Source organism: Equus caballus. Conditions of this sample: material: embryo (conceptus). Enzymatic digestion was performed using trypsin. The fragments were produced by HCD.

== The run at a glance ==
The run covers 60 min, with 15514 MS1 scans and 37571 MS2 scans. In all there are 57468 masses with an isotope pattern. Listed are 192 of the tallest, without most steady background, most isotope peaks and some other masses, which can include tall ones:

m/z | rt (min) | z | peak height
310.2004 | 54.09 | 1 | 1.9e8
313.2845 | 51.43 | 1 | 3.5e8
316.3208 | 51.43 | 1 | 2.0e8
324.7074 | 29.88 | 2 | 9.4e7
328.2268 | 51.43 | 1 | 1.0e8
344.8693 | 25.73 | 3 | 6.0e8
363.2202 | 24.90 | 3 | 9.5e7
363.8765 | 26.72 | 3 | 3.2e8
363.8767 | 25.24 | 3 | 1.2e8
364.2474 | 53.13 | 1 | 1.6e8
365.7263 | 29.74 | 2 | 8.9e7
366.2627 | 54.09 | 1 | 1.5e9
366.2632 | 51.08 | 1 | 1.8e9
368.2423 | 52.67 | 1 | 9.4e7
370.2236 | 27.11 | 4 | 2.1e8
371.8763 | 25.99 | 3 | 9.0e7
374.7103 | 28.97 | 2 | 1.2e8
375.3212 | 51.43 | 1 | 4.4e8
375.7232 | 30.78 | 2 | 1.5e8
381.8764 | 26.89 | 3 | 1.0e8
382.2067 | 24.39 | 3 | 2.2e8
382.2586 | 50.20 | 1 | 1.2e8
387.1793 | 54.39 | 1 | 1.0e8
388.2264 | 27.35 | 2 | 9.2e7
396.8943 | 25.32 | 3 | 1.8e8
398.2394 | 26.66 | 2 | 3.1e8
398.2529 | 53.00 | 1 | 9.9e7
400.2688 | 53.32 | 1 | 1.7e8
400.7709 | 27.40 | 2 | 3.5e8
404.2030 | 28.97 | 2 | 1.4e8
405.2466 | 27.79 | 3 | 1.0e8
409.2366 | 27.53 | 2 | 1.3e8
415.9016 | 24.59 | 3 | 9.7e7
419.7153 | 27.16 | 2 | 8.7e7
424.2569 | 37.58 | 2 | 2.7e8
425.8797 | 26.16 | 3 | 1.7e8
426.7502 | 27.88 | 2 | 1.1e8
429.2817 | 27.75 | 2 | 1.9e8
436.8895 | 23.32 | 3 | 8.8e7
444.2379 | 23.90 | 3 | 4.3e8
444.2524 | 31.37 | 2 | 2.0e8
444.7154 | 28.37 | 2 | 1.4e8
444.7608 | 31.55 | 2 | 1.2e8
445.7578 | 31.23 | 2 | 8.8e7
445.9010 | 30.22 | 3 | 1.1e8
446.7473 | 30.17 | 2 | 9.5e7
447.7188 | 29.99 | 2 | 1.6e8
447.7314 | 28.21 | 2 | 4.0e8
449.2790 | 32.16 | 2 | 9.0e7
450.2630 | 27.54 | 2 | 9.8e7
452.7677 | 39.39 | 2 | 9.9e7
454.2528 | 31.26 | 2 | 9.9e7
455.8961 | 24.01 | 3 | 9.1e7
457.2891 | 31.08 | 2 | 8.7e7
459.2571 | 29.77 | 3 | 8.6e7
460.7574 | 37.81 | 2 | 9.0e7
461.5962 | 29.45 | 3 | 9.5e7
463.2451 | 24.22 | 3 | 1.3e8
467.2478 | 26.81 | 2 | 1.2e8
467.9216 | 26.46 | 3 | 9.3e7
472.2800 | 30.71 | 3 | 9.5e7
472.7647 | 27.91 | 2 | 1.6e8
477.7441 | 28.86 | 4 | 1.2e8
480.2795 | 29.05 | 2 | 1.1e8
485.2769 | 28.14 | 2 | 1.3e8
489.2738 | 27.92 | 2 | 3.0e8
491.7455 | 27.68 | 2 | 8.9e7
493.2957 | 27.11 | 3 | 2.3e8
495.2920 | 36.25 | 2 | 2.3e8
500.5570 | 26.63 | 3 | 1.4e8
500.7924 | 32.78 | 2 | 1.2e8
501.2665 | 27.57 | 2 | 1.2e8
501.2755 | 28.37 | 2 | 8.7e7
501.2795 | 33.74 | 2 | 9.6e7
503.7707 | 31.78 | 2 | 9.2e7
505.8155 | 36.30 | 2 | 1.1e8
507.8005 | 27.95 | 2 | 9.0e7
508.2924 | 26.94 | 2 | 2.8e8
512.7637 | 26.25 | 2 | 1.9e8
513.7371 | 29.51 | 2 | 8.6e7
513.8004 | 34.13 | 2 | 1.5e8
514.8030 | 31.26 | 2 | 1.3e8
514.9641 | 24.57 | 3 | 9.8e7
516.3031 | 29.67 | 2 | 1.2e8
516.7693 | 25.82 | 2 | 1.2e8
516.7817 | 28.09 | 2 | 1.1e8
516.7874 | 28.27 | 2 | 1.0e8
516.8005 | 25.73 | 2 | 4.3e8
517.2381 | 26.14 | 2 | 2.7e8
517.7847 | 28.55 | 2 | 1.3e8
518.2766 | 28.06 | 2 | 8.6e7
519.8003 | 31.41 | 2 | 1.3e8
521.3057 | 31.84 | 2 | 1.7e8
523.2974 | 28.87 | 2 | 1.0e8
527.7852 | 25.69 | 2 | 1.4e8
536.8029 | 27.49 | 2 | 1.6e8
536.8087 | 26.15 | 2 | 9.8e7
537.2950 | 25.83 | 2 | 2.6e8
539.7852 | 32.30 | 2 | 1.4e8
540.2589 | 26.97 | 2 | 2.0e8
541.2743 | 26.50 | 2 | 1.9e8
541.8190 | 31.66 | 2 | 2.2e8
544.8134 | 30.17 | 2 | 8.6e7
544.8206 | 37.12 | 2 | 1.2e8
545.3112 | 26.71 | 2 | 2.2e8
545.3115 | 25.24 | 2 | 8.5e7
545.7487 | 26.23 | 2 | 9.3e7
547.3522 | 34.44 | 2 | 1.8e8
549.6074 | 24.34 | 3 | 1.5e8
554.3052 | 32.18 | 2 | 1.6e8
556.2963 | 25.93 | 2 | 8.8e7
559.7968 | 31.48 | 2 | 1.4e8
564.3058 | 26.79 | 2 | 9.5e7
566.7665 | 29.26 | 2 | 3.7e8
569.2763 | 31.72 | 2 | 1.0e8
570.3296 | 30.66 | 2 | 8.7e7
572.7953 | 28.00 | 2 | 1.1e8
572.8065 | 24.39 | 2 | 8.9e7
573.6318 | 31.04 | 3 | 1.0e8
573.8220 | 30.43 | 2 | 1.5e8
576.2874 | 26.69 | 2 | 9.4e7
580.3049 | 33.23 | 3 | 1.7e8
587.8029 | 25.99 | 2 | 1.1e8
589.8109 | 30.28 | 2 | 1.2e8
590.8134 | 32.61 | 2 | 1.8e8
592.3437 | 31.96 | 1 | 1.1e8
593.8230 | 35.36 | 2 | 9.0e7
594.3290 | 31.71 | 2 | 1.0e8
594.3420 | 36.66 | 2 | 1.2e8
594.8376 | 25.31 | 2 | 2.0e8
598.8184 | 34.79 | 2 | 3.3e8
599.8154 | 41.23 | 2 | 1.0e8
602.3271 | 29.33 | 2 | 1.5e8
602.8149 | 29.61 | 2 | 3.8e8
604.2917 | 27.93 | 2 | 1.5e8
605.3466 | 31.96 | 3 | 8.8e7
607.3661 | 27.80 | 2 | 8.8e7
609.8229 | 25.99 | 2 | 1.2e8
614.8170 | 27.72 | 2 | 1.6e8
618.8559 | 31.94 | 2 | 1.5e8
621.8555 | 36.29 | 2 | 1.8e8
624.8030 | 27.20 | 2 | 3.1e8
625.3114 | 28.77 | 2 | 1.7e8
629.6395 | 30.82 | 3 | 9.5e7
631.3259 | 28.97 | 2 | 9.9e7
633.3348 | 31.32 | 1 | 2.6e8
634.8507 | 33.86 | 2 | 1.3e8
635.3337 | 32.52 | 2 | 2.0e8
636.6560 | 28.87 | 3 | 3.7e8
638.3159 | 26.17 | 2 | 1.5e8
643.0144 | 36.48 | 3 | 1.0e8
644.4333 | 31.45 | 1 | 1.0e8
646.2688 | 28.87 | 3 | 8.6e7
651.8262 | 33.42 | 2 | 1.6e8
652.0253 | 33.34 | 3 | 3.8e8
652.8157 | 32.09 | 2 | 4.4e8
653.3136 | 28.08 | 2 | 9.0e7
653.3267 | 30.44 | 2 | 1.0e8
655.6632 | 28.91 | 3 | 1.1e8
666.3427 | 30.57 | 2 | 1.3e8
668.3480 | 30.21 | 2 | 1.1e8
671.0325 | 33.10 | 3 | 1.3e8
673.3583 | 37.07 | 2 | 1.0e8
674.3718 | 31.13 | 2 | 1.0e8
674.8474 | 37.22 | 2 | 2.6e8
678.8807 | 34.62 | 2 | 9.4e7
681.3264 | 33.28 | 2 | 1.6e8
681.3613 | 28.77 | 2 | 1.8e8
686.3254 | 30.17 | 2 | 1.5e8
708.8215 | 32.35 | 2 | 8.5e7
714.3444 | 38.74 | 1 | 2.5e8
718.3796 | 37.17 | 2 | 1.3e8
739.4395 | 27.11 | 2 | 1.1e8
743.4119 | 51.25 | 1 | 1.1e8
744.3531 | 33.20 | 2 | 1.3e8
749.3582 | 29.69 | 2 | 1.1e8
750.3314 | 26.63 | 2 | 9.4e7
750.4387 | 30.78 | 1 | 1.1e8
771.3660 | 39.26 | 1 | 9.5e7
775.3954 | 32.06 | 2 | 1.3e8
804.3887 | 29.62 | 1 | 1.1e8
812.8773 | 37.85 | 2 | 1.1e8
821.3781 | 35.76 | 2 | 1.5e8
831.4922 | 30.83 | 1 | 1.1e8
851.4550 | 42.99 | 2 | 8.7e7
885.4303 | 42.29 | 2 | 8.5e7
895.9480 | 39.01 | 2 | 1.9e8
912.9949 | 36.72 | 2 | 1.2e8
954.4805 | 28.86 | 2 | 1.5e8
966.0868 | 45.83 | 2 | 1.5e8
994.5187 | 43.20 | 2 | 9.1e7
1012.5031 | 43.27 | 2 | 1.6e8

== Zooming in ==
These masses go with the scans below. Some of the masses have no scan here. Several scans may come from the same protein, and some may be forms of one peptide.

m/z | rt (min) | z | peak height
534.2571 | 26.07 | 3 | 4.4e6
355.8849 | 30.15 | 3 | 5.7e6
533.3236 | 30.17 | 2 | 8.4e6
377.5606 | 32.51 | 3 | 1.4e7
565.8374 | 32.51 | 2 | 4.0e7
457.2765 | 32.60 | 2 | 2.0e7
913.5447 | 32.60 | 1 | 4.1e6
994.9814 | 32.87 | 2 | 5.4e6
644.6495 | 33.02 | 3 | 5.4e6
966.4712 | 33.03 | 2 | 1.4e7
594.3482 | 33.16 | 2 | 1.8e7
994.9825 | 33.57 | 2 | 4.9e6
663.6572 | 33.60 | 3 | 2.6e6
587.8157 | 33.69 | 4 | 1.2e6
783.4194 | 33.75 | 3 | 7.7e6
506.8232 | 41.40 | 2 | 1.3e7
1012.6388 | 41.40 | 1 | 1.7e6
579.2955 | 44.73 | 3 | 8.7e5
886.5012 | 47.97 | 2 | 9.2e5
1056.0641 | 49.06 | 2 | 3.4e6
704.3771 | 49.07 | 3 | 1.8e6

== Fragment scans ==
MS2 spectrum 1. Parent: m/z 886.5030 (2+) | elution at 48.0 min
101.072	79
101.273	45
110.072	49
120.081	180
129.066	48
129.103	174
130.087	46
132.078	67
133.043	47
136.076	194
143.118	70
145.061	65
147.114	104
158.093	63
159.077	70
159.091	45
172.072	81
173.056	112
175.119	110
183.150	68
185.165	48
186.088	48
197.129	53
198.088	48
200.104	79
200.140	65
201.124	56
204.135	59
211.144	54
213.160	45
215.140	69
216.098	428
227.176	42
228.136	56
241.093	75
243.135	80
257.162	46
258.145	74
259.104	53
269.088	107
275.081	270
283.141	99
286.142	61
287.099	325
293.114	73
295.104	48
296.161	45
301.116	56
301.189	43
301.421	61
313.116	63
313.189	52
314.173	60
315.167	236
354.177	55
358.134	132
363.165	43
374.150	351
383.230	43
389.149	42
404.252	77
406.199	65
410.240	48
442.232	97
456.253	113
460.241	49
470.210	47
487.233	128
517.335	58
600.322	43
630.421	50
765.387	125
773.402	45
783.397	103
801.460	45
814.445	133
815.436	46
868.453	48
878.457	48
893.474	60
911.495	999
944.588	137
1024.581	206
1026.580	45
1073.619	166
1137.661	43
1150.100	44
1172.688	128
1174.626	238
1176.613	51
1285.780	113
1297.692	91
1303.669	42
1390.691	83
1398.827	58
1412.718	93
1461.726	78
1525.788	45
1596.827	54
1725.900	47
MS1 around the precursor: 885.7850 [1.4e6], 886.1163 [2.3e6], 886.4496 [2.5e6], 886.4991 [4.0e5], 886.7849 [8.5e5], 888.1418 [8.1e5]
What each peak is: 147.114 y1; 404.252 y4; 517.335 y5; 630.421 y6; 944.588 y10; 1073.619 y11; 1172.688 y12; 1285.780 y13; 275.081 b2; 374.150 b3; 487.233 b4; 600.322 b5; 129.103 y1-H2O; 130.087 y1-NH3; 470.210 b4-NH3; 133.043 C(cam) immonium
Sequences that fit:
1. NC(cam)VLLVEGSGLLLGSLK, near certain
Source protein: protein-glutamine gamma-glutamyltransferase (TGM3, F6YMM5)

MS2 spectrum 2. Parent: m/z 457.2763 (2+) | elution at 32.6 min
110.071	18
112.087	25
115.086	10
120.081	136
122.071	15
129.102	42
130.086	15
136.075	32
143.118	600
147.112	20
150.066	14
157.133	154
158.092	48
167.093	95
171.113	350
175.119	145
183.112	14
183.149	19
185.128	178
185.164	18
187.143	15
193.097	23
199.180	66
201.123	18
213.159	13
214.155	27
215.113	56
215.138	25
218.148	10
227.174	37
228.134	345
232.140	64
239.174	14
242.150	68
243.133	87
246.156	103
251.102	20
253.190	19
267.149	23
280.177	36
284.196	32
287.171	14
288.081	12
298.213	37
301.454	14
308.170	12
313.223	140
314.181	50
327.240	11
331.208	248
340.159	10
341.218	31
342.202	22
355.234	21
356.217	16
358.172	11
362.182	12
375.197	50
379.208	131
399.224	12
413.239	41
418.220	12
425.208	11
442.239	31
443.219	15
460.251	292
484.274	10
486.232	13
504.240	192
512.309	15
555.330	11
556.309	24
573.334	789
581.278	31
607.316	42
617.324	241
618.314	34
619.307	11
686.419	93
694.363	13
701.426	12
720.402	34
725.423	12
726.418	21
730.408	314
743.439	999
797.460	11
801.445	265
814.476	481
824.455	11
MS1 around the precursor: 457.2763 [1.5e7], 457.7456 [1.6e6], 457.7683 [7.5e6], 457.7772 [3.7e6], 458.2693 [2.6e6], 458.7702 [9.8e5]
What each peak is: 175.119 y1; 232.140 y2; 331.208 y3; 460.251 y4; 573.334 y5; 287.171 y5++; 686.419 y6; 743.439 y7; 814.476 y8; 171.113 b2; 228.134 b3; 341.218 b4; 158.092 y1-NH3; 215.113 y2-NH3; 314.181 y3-NH3; 442.239 y4-H2O; 443.219 y4-NH3; 555.330 y5-H2O; 556.309 y5-NH3; 725.423 y7-H2O; 726.418 y7-NH3; 399.224 y8-NH3++; 143.118 a2; 313.223 a4; 199.180 int(IL-CO); 215.138 int(LE-CO); 227.174 int(IL); 242.150 int(AGI); 243.133 int(LE); 284.196 int(GIL); 342.202 int(LEV); 355.234 int(AGIL); 356.217 int(ILE); 413.239 int(GILE); 112.087 R-NH3 immonium
Sequences that fit:
1. VAGILEVGR, near certain
Source protein: protein-glutamine gamma-glutamyltransferase (TGM3, F6YMM5)

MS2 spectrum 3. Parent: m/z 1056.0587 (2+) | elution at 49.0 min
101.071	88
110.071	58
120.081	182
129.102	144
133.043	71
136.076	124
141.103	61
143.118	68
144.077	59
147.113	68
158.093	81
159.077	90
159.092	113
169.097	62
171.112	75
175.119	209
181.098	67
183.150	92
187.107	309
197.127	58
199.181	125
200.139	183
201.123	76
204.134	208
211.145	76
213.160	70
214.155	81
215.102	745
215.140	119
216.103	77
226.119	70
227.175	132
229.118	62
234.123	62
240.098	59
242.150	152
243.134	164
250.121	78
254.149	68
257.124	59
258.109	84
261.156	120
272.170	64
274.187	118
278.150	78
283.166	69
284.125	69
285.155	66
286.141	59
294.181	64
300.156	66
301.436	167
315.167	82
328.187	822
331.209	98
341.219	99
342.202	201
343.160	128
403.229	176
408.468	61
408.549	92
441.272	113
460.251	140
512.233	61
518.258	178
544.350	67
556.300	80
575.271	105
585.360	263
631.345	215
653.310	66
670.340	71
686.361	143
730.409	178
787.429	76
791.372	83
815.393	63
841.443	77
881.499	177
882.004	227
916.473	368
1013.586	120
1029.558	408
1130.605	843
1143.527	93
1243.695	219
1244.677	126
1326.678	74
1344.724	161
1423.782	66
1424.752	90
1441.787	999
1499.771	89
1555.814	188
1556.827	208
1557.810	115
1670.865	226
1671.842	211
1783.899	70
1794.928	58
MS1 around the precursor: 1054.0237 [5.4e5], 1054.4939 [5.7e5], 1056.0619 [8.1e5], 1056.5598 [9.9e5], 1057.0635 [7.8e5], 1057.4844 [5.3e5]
What each peak is: 175.119 y1; 274.187 y2; 403.229 y3; 518.258 y4; 631.345 y5; 730.409 y6; 916.473 y7; 1029.558 y8; 1130.605 y9; 1243.695 y10; 1344.724 y11; 1441.787 y12; 1670.865 y14; 215.102 b2; 328.187 b3; 441.272 b4; 556.300 b5; 670.340 b6; 158.093 y1-NH3; 1423.782 y12-H2O; 1424.752 y12-NH3; 653.310 b6-NH3; 187.107 a2; 197.127 int(TL-H2O); 199.181 int(IL-CO); 201.123 int(LD-CO); 213.160 int(VI); 215.140 int(TL); 227.175 int(IL); 229.118 int(LD); 286.141 int(E(cam)V); 300.156 int(LE(cam)); 342.202 int(ILD); 343.160 int(LDN)
Sequences that fit:
1. DVILDNPTLTLE(cam)VLDEVR, likely
Source protein: protein-glutamine gamma-glutamyltransferase (TGM3, F6YMM5), if the peptide is right

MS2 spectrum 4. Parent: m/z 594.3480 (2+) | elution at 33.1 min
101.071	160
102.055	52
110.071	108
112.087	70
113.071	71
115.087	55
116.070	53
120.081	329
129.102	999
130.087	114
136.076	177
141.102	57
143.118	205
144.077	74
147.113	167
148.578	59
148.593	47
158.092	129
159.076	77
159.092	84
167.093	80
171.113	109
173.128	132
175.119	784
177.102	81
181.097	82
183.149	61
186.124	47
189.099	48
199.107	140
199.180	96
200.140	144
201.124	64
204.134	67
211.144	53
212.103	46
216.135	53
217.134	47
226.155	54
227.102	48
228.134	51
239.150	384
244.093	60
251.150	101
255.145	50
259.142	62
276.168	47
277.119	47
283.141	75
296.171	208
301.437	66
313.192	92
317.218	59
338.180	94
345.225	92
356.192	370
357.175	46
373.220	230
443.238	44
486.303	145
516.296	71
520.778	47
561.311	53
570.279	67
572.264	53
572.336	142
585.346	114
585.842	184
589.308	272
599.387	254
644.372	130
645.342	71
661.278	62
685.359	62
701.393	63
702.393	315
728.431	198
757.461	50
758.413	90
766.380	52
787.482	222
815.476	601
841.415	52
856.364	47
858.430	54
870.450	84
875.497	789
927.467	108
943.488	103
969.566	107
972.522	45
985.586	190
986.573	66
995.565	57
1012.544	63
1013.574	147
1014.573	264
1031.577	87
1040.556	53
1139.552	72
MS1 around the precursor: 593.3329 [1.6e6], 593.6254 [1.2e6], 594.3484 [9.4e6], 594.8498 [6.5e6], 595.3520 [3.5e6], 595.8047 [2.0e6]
What each peak is: 175.119 y1; 276.168 y2; 373.220 y3; 486.303 y4; 599.387 y5; 728.431 y6; 875.497 y7; 589.308 b4; 702.393 b5; 815.476 b6; 1013.574 b8; 158.092 y1-NH3; 259.142 y2-NH3; 356.192 y3-NH3; 1014.573 y8-NH3; 296.171 b2-NH3; 443.238 b3-NH3; 685.359 b5-NH3; 995.565 b8-H2O; 129.102 a1; 561.311 a4; 787.482 a6; 985.586 a8; 585.346 precursor-H2O++; 171.113 int(PT-CO); 181.097 int(PT-H2O); 183.149 int(LP-CO); 199.107 int(PT); 211.144 int(LP); 277.119 int(FE); 102.055 E immonium; 112.087 R-NH3 immonium; 120.081 F immonium
Sequences that fit:
1. (cam)-VRFEILPTR, likely
Source protein: protein-glutamine gamma-glutamyltransferase (TGM3, F6YMM5), if the peptide is right

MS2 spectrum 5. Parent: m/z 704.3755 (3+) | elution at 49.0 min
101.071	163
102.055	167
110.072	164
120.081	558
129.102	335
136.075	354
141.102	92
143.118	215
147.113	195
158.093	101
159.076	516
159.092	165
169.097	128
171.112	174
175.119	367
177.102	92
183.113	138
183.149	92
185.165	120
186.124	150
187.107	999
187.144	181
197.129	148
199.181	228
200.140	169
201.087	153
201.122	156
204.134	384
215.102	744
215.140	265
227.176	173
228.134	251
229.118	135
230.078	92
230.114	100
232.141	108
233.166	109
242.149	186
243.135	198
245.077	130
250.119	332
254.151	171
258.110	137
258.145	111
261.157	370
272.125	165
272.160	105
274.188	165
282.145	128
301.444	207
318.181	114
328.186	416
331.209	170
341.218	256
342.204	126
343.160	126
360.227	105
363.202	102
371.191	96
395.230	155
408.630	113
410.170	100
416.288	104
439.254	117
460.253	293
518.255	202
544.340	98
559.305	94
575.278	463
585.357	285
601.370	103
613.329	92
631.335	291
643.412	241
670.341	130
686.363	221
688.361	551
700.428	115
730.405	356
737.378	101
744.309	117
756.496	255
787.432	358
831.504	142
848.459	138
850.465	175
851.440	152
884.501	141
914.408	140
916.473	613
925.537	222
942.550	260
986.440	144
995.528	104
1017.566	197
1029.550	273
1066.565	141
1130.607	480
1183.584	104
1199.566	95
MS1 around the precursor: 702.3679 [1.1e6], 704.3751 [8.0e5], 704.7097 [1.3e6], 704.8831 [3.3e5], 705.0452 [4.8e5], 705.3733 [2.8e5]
What each peak is: 175.119 y1; 274.188 y2; 460.253 y3; 575.278 y4; 688.361 y5; 787.432 y6; 916.473 y7; 1029.550 y8; 1130.607 y9; 215.102 b2; 328.186 b3; 670.341 b6; 158.093 y1-NH3; 187.107 a2; 342.204 int(ILD); 343.160 int(LDN); 102.055 E immonium
Sequences that fit:
1. DVILDNPTLTLEVLDE(cam)VR, likely
Source protein: protein-glutamine gamma-glutamyltransferase (TGM3, F6YMM5), if the peptide is right

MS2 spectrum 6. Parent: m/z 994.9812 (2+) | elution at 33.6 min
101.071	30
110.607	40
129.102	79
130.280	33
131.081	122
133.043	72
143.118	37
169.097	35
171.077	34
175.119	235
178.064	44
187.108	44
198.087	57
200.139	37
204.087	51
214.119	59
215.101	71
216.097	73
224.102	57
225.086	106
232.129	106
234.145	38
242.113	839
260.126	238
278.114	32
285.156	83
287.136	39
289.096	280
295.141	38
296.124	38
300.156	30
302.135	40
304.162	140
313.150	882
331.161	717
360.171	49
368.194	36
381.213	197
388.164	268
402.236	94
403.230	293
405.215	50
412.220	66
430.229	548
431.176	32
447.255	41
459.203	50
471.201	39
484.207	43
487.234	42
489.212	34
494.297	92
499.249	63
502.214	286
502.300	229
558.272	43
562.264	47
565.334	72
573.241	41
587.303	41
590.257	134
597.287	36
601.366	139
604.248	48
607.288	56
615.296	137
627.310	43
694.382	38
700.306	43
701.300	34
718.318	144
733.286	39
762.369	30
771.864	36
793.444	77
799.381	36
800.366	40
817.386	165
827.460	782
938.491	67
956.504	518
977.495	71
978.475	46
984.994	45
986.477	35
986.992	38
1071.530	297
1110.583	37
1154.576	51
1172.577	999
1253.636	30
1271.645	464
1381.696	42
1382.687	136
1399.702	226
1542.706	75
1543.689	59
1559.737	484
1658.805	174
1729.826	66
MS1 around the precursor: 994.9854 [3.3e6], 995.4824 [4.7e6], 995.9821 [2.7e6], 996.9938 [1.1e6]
What each peak is: 175.119 y1; 304.162 y2; 403.230 y3; 502.300 y4; 601.366 y5; 827.460 y7; 956.504 y8; 1071.530 y9; 1172.577 y10; 1271.645 y11; 1399.702 y12; 1559.737 y13; 1658.805 y14; 1729.826 y15; 260.126 b2; 331.161 b3; 430.229 b4; 590.257 b5; 718.318 b6; 817.386 b7; 287.136 y2-NH3; 938.491 y8-H2O; 1154.576 y10-H2O; 1253.636 y11-H2O; 1381.696 y12-H2O; 1382.687 y12-NH3; 1542.706 y13-NH3; 771.864 y13-NH3++; 242.113 b2-H2O; 313.150 b3-H2O; 412.220 b4-H2O; 700.306 b6-H2O; 799.381 b7-H2O; 800.366 b7-NH3; 131.081 a1; 232.129 a2; 402.236 a4; 562.264 a5; 986.477 precursor-NH3++; 289.096 int(C(cam)Q); 388.164 int(VC(cam)Q); 459.203 int(AVC(cam)Q); 487.234 int(VC(cam)QV); 489.212 int(C(cam)QVT); 101.071 Q immonium; 133.043 C(cam) immonium
Sequences that fit:
1. (cam)-TTAVC(cam)QVTDEPEVVVER, likely
Source protein: protein-glutamine gamma-glutamyltransferase (TGM3, F6YMM5), if the peptide is right

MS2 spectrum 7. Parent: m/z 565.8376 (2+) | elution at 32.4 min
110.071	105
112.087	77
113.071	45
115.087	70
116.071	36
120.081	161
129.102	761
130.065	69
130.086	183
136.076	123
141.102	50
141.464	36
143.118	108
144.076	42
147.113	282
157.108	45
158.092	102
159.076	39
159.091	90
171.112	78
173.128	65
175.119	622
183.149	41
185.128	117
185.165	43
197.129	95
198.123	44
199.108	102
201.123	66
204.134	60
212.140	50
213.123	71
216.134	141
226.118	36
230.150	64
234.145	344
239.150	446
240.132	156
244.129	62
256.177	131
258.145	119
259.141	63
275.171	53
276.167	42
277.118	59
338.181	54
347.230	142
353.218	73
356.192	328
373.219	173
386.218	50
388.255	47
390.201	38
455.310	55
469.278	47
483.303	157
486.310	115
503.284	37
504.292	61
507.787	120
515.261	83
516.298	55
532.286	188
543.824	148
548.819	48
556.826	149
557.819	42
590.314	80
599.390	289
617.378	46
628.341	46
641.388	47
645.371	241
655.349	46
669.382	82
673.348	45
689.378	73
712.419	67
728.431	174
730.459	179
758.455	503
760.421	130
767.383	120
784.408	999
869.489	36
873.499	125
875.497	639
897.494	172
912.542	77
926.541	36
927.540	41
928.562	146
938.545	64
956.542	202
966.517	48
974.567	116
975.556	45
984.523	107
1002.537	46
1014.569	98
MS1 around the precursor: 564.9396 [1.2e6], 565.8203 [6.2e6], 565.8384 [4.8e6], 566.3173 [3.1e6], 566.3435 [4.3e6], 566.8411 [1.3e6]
What each peak is: 175.119 y1; 276.167 y2; 373.219 y3; 599.390 y5; 728.431 y6; 875.497 y7; 516.298 y8++; 256.177 b2; 532.286 b4; 645.371 b5; 758.455 b6; 157.108 y1-H2O; 158.092 y1-NH3; 259.141 y2-NH3; 356.192 y3-NH3; 469.278 y4-NH3; 1014.569 y8-NH3; 507.787 y8-NH3++; 239.150 b2-NH3; 386.218 b3-NH3; 515.261 b4-NH3; 628.341 b5-NH3; 938.545 b8-H2O; 504.292 a4; 617.378 a5; 730.459 a6; 556.826 precursor-H2O++; 390.201 int(FEI); 503.284 int(FEIL); 112.087 R-NH3 immonium; 120.081 F immonium
Sequences that fit:
1. VRFEILPTR, near certain
Source protein: protein-glutamine gamma-glutamyltransferase (TGM3, F6YMM5)

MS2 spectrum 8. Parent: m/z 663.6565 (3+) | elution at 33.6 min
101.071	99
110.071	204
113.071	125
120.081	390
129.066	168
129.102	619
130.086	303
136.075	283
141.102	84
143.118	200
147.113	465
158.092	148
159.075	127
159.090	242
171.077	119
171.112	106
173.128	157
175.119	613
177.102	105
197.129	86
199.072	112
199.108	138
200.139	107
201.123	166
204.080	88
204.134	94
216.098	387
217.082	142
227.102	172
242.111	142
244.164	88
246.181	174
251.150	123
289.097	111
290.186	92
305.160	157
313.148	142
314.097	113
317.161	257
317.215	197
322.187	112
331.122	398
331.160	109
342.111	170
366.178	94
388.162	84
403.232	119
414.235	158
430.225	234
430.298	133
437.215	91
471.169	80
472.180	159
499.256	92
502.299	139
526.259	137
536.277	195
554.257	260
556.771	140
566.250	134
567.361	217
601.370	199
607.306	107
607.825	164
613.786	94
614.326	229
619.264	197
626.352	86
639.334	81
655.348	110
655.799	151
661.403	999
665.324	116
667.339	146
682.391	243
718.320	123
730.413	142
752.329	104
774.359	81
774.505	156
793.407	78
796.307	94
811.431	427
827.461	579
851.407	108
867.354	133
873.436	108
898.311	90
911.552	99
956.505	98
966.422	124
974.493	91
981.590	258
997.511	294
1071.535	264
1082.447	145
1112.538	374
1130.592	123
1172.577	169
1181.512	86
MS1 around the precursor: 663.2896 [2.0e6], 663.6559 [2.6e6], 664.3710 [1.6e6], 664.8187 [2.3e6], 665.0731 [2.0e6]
What each peak is: 175.119 y1; 403.232 y3; 502.299 y4; 601.370 y5; 730.413 y6; 827.461 y7; 414.235 y7++; 956.505 y8; 1071.535 y9; 536.277 y9++; 1172.577 y10; 159.075 b1; 331.160 b3; 430.225 b4; 718.320 b6; 158.092 y1-NH3; 242.111 b2-H2O; 313.148 b3-H2O; 101.071 Q immonium
Sequences that fit:
1. (cam)-TTAVC(cam)QVTDEPEVVVER, very likely
Source protein: protein-glutamine gamma-glutamyltransferase (TGM3, F6YMM5)

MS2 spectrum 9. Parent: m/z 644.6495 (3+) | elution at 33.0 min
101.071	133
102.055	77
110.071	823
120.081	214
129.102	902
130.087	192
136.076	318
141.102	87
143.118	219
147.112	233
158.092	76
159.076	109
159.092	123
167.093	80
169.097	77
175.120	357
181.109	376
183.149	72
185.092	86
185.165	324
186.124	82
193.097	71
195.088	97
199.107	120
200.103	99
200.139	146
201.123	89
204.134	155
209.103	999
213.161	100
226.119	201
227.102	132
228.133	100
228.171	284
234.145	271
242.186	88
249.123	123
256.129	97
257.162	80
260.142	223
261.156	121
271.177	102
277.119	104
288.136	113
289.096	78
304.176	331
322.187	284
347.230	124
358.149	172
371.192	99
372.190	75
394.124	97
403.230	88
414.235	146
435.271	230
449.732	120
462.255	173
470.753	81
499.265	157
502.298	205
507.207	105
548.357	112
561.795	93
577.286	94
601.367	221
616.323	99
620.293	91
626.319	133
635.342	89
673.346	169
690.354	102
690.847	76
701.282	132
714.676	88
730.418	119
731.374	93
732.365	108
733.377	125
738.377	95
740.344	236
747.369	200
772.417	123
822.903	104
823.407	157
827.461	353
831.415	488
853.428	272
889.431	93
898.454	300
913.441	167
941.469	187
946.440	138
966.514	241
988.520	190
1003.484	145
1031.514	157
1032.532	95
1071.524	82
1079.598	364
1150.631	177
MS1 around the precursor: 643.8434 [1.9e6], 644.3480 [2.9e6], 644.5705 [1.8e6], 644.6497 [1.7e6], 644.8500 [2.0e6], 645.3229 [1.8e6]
Compared with scan 8, the neutral mass is about 57.02 Da lighter. Shared peaks include scan 8's y1, y3, y4, y5, y7, y7++ and y9.
What each peak is: 175.120 y1; 403.230 y3; 502.298 y4; 601.367 y5; 827.461 y7; 414.235 y7++; 1071.524 y9; 158.092 y1-NH3; 185.092 b2-H2O; 256.129 b3-H2O; 101.071 Q immonium; 102.055 E immonium
Sequences that fit:
1. TTAVC(cam)QVTDEPEVVVER, very likely
Source protein: protein-glutamine gamma-glutamyltransferase (TGM3, F6YMM5)
Likely also present: HALIIYDDLSK/2 at m/z 644.35, with 147.112 y1; 209.103 b2; 234.145 y2; 322.187 b3; 347.230 y3; 435.271 b4; 462.255 y4; 548.357 b5; 577.286 y5; 740.344 y6; 853.428 y7; 941.469 b8; 966.514 y8; 1079.598 y9; 1150.631 y10

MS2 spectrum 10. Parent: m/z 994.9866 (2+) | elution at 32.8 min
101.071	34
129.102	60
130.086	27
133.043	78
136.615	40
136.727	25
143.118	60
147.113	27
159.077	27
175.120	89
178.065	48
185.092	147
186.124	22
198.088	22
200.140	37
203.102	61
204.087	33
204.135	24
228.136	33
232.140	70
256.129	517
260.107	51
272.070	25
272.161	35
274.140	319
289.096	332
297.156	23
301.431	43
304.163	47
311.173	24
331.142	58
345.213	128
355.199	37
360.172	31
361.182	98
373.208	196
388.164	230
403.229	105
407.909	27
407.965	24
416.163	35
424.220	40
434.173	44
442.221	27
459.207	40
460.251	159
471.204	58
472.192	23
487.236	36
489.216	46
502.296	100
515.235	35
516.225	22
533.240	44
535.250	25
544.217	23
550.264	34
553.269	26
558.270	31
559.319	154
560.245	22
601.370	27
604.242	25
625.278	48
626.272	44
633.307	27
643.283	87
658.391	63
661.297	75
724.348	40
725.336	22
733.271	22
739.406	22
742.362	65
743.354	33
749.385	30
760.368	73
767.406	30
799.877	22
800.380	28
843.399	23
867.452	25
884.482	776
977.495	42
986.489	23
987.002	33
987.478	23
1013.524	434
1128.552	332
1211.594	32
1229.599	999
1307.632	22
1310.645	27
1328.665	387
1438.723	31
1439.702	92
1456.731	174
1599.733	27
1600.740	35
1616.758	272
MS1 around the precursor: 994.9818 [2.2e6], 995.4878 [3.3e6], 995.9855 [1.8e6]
Against scan 9, the neutral mass is about 57.03 Da heavier. The peaks in common include scan 9's y1. Moved by the same mass: that scan's y3 to 460.251, y4 to 559.319, y5 to 658.391, y7 to 884.482, y9 to 1128.552.
What each peak is: 175.120 y1; 361.182 y2; 460.251 y3; 559.319 y4; 658.391 y5; 884.482 y7; 1013.524 y8; 1128.552 y9; 1229.599 y10; 1328.665 y11; 1456.731 y12; 1616.758 y13; 203.102 b2; 274.140 b3; 373.208 b4; 533.240 b5; 661.297 b6; 760.368 b7; 867.452 y7-NH3; 1211.594 y10-H2O; 1438.723 y12-H2O; 1439.702 y12-NH3; 1599.733 y13-NH3; 799.877 y13-H2O++; 185.092 b2-H2O; 256.129 b3-H2O; 355.199 b4-H2O; 643.283 b6-H2O; 843.399 b8-H2O; 345.213 a4; 200.140 int(QV-CO); 228.136 int(QV); 260.107 int(VC(cam)); 272.161 int(TAV); 289.096 int(C(cam)Q); 331.142 int(AVC(cam)); 388.164 int(VC(cam)Q); 487.236 int(VC(cam)QV); 489.216 int(C(cam)QVT); 101.071 Q immonium; 133.043 C(cam) immonium; 800.380 y13-H2O++ 13C; 1600.740 y13-NH3 13C
Sequences that fit:
1. TTAVC(cam)QVTDEPEVVVE(cam)R, likely
Source protein: protein-glutamine gamma-glutamyltransferase (TGM3, F6YMM5), if the peptide is right

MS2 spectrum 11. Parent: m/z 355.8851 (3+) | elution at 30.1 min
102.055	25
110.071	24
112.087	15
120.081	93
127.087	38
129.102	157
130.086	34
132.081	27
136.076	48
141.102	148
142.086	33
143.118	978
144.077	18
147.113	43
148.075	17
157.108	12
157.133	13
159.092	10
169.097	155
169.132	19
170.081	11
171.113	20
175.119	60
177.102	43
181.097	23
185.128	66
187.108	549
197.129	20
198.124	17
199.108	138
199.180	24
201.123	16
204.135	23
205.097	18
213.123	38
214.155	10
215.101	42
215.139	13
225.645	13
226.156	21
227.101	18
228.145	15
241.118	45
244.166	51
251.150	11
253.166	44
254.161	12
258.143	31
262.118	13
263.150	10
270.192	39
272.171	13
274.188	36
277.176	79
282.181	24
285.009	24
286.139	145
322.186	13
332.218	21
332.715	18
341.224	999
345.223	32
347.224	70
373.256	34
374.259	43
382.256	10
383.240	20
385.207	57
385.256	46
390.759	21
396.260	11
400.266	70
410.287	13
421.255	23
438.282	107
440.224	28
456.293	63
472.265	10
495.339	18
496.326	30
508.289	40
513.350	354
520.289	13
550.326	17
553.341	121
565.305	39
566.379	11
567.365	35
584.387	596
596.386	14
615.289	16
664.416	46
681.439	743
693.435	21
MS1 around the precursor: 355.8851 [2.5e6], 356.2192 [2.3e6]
What each peak is: 147.113 y1; 244.166 y2; 400.266 y3; 513.350 y4; 584.387 y5; 681.439 y6; 341.224 y6++; 390.759 y7++; 171.113 b1; 286.139 b2; 385.207 b3; 129.102 y1-H2O; 130.086 y1-NH3; 226.156 y2-H2O; 382.256 y3-H2O; 383.240 y3-NH3; 495.339 y4-H2O; 496.326 y4-NH3; 567.365 y5-NH3; 664.416 y6-NH3; 143.118 a1; 258.143 a2; 141.102 int(PA-CO); 157.133 int(AL-CO); 169.097 int(PA); 169.132 int(VP-CO); 185.128 int(AL); 187.108 int(DV-CO); 197.129 int(VP); 215.101 int(DV); 254.161 int(RP); 270.192 int(LR); 282.181 int(PAL); 438.282 int(PALR); 112.087 R-NH3 immonium
Sequences that fit:
1. (cam)-IDVPALRPK, likely
2. ID(cam)VPALRPK, long shot
Source protein: protein-glutamine gamma-glutamyltransferase (TGM3, F6YMM5)

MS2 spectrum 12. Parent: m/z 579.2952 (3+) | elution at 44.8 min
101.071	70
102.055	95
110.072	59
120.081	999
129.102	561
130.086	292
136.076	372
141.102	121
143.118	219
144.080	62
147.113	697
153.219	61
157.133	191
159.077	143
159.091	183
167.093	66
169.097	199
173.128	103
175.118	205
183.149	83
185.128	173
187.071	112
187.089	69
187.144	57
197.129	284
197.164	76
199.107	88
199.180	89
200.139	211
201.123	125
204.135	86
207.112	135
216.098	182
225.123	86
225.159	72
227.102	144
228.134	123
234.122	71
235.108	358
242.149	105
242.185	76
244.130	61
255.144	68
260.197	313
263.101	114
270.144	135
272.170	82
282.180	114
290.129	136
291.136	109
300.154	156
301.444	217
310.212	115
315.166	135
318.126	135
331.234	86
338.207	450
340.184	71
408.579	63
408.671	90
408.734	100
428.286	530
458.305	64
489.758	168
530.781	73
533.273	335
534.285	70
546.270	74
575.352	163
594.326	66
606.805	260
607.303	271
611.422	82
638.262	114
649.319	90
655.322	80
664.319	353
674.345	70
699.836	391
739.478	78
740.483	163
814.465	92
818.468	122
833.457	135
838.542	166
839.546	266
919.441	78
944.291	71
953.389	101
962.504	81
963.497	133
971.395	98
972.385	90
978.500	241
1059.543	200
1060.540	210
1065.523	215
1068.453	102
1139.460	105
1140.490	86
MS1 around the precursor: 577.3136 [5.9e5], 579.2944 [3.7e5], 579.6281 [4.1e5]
What each peak is: 147.113 y1; 260.197 y2; 331.234 y3; 428.286 y4; 575.352 y5; 818.468 y7; 978.500 y8; 489.758 y8++; 1065.523 y9; 533.273 y9++; 606.805 y10++; 664.319 y11++; 699.836 y12++; 225.123 b2; 338.207 b3; 129.102 y1-H2O; 130.086 y1-NH3; 242.185 y2-H2O; 655.322 y11-H2O++; 207.112 b2-H2O; 197.129 a2; 310.212 a3; 282.180 int(PAI); 300.154 int(LAD); 101.071 Q immonium; 120.081 F immonium; 607.303 y10++ 13C
Sequences that fit:
1. (pyro)-QLLADFSC(cam)DKFPAIK, near certain
Source protein: protein-glutamine gamma-glutamyltransferase (TGM3, F6YMM5)

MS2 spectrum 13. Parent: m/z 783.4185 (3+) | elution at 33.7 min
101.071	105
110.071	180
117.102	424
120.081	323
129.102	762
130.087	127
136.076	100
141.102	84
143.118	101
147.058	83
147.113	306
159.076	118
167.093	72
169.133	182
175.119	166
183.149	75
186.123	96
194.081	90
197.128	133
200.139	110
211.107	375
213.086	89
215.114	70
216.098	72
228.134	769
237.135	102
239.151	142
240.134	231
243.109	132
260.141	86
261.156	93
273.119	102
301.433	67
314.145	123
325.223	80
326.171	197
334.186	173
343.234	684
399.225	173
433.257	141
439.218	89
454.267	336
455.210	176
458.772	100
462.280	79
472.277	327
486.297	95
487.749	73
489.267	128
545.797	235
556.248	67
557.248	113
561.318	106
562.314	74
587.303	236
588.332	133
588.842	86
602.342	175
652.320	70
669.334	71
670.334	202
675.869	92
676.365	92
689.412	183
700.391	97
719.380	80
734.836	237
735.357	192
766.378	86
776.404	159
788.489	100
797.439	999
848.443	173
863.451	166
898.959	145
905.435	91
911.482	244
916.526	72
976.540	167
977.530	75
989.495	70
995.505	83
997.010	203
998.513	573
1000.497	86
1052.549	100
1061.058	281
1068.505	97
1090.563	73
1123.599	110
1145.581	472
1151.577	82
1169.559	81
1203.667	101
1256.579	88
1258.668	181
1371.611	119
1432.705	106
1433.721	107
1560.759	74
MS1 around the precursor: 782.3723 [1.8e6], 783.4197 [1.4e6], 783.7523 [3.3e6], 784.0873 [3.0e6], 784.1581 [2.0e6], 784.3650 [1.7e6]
What each peak is: no assignments
Sequences that fit: not identified

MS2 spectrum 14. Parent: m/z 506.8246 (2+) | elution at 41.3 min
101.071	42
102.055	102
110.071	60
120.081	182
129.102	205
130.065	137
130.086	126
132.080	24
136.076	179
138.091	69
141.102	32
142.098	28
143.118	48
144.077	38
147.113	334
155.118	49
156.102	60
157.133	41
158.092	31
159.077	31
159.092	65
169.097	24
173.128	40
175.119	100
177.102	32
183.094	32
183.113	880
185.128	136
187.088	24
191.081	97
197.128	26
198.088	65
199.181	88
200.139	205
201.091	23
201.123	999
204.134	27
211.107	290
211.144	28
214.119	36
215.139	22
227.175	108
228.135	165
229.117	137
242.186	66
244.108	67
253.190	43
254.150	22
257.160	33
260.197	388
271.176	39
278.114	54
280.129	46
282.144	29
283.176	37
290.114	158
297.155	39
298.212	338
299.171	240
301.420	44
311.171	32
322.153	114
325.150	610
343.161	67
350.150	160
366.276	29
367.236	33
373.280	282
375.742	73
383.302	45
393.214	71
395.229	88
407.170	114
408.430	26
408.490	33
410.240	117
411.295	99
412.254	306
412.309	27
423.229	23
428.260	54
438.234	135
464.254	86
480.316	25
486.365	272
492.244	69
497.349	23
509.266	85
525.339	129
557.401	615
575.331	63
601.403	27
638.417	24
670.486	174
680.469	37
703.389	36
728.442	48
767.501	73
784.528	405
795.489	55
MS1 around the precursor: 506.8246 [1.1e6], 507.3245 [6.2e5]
What each peak is: 147.113 y1; 260.197 y2; 373.280 y3; 486.365 y4; 557.401 y5; 670.486 y6; 784.528 y7; 229.117 b2; 343.161 b3; 129.102 y1-H2O; 130.086 y1-NH3; 242.186 y2-H2O; 767.501 y7-NH3; 211.107 b2-H2O; 325.150 b3-H2O; 438.234 b4-H2O; 509.266 b5-H2O; 102.055 a1; 201.123 a2; 157.133 int(LA-CO); 185.128 int(LA); 199.181 int(LL-CO); 200.139 int(NL-CO); 214.119 int(VN); 227.175 int(LL); 228.135 int(NL); 298.212 int(LAL); 299.171 int(NLA); 411.295 int(LALL); 412.254 int(NLAL)
Sequences that fit:
1. EVNLALLLK, near certain
Source protein: protein-glutamine gamma-glutamyltransferase (TGM3, F6YMM5)

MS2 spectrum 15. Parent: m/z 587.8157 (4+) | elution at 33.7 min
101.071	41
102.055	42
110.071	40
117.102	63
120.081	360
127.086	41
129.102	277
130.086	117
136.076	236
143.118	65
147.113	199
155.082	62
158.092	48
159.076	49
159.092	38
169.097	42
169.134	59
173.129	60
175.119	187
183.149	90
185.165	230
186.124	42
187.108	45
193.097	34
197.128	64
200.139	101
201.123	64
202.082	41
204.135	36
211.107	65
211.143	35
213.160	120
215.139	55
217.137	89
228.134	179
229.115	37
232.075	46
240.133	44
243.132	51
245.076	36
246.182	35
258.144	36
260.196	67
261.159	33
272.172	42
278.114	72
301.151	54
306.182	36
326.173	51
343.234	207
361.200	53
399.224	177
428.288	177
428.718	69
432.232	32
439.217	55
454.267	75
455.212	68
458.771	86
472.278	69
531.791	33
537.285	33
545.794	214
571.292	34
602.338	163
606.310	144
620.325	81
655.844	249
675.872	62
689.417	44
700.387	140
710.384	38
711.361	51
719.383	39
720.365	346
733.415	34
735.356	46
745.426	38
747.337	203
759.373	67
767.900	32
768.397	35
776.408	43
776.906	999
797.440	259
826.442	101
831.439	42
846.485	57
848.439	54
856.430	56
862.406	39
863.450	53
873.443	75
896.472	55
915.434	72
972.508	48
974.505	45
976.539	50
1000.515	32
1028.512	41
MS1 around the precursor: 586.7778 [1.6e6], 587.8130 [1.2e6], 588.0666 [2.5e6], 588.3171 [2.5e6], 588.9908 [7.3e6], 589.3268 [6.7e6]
What each peak is: no assignments
Sequences that fit: unknown

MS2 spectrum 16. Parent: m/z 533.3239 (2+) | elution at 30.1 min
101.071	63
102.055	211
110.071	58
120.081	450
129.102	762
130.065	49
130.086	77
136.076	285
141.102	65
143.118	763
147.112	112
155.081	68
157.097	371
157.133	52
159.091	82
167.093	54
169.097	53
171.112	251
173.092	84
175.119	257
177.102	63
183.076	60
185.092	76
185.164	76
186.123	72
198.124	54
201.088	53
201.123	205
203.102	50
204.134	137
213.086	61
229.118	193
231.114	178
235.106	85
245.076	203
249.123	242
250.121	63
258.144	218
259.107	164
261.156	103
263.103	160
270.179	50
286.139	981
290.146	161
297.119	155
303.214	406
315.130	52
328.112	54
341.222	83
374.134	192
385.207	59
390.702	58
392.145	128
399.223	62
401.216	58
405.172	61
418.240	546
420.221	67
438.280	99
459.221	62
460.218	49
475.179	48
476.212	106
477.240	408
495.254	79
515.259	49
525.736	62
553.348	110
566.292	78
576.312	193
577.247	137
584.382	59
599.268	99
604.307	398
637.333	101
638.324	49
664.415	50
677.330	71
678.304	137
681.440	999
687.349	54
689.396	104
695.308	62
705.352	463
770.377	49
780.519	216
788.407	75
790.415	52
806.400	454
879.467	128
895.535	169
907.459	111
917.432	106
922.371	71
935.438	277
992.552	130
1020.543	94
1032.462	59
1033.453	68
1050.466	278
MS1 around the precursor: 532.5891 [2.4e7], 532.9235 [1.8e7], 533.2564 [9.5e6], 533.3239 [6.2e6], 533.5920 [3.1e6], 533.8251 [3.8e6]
What each peak is: 147.112 y1; 584.382 y5; 681.440 y6; 341.222 y6++; 895.535 y8; 171.112 b1; 286.139 b2; 385.207 b3; 129.102 y1-H2O; 130.086 y1-NH3; 664.415 y6-NH3; 143.118 a1; 258.144 a2; 438.280 int(PALR)
Sequences that fit:
1. (cam)-IDVPALRPK, likely
Source protein: protein-glutamine gamma-glutamyltransferase (TGM3, F6YMM5), if the peptide is right

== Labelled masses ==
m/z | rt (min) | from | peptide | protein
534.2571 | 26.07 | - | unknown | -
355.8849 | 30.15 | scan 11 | (cam)-IDVPALRPK (site uncertain) | TGM3
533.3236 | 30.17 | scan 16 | (cam)-IDVPALRPK (uncertain) | TGM3, if the peptide is right
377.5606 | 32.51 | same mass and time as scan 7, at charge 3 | VRFEILPTR | TGM3
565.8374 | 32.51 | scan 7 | VRFEILPTR | TGM3
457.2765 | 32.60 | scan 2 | VAGILEVGR | TGM3
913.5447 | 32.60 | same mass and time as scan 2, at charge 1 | VAGILEVGR | TGM3
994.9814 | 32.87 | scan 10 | TTAVC(cam)QVTDEPEVVVE(cam)R (uncertain) | TGM3, if the peptide is right
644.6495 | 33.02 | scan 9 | TTAVC(cam)QVTDEPEVVVER | TGM3
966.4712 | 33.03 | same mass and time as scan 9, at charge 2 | TTAVC(cam)QVTDEPEVVVER | TGM3
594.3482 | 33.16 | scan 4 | (cam)-VRFEILPTR (uncertain) | TGM3, if the peptide is right
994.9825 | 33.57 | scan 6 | (cam)-TTAVC(cam)QVTDEPEVVVER (uncertain) | TGM3, if the peptide is right
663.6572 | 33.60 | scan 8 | (cam)-TTAVC(cam)QVTDEPEVVVER | TGM3
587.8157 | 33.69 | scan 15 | unknown | -
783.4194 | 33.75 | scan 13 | unknown | -
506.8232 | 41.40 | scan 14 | EVNLALLLK | TGM3
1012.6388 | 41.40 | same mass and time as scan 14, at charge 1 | EVNLALLLK | TGM3
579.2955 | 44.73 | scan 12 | (pyro)-QLLADFSC(cam)DKFPAIK | TGM3
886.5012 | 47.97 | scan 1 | NC(cam)VLLVEGSGLLLGSLK | TGM3
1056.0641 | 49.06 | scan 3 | DVILDNPTLTLE(cam)VLDEVR (uncertain) | TGM3, if the peptide is right
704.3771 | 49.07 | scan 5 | DVILDNPTLTLEVLDE(cam)VR (uncertain) | TGM3, if the peptide is right

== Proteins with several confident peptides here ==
- Scans 1, 2, 7, 8, 9, 11, 12 and 14: 7 peptides of protein-glutamine gamma-glutamyltransferase (TGM3, F6YMM5). These scans cover residues 490-507, 573-589, 628-653, 658-666 and 671-685 of its 694 residues. Scans 3, 4, 5, 6, 10 and 16 may belong here too.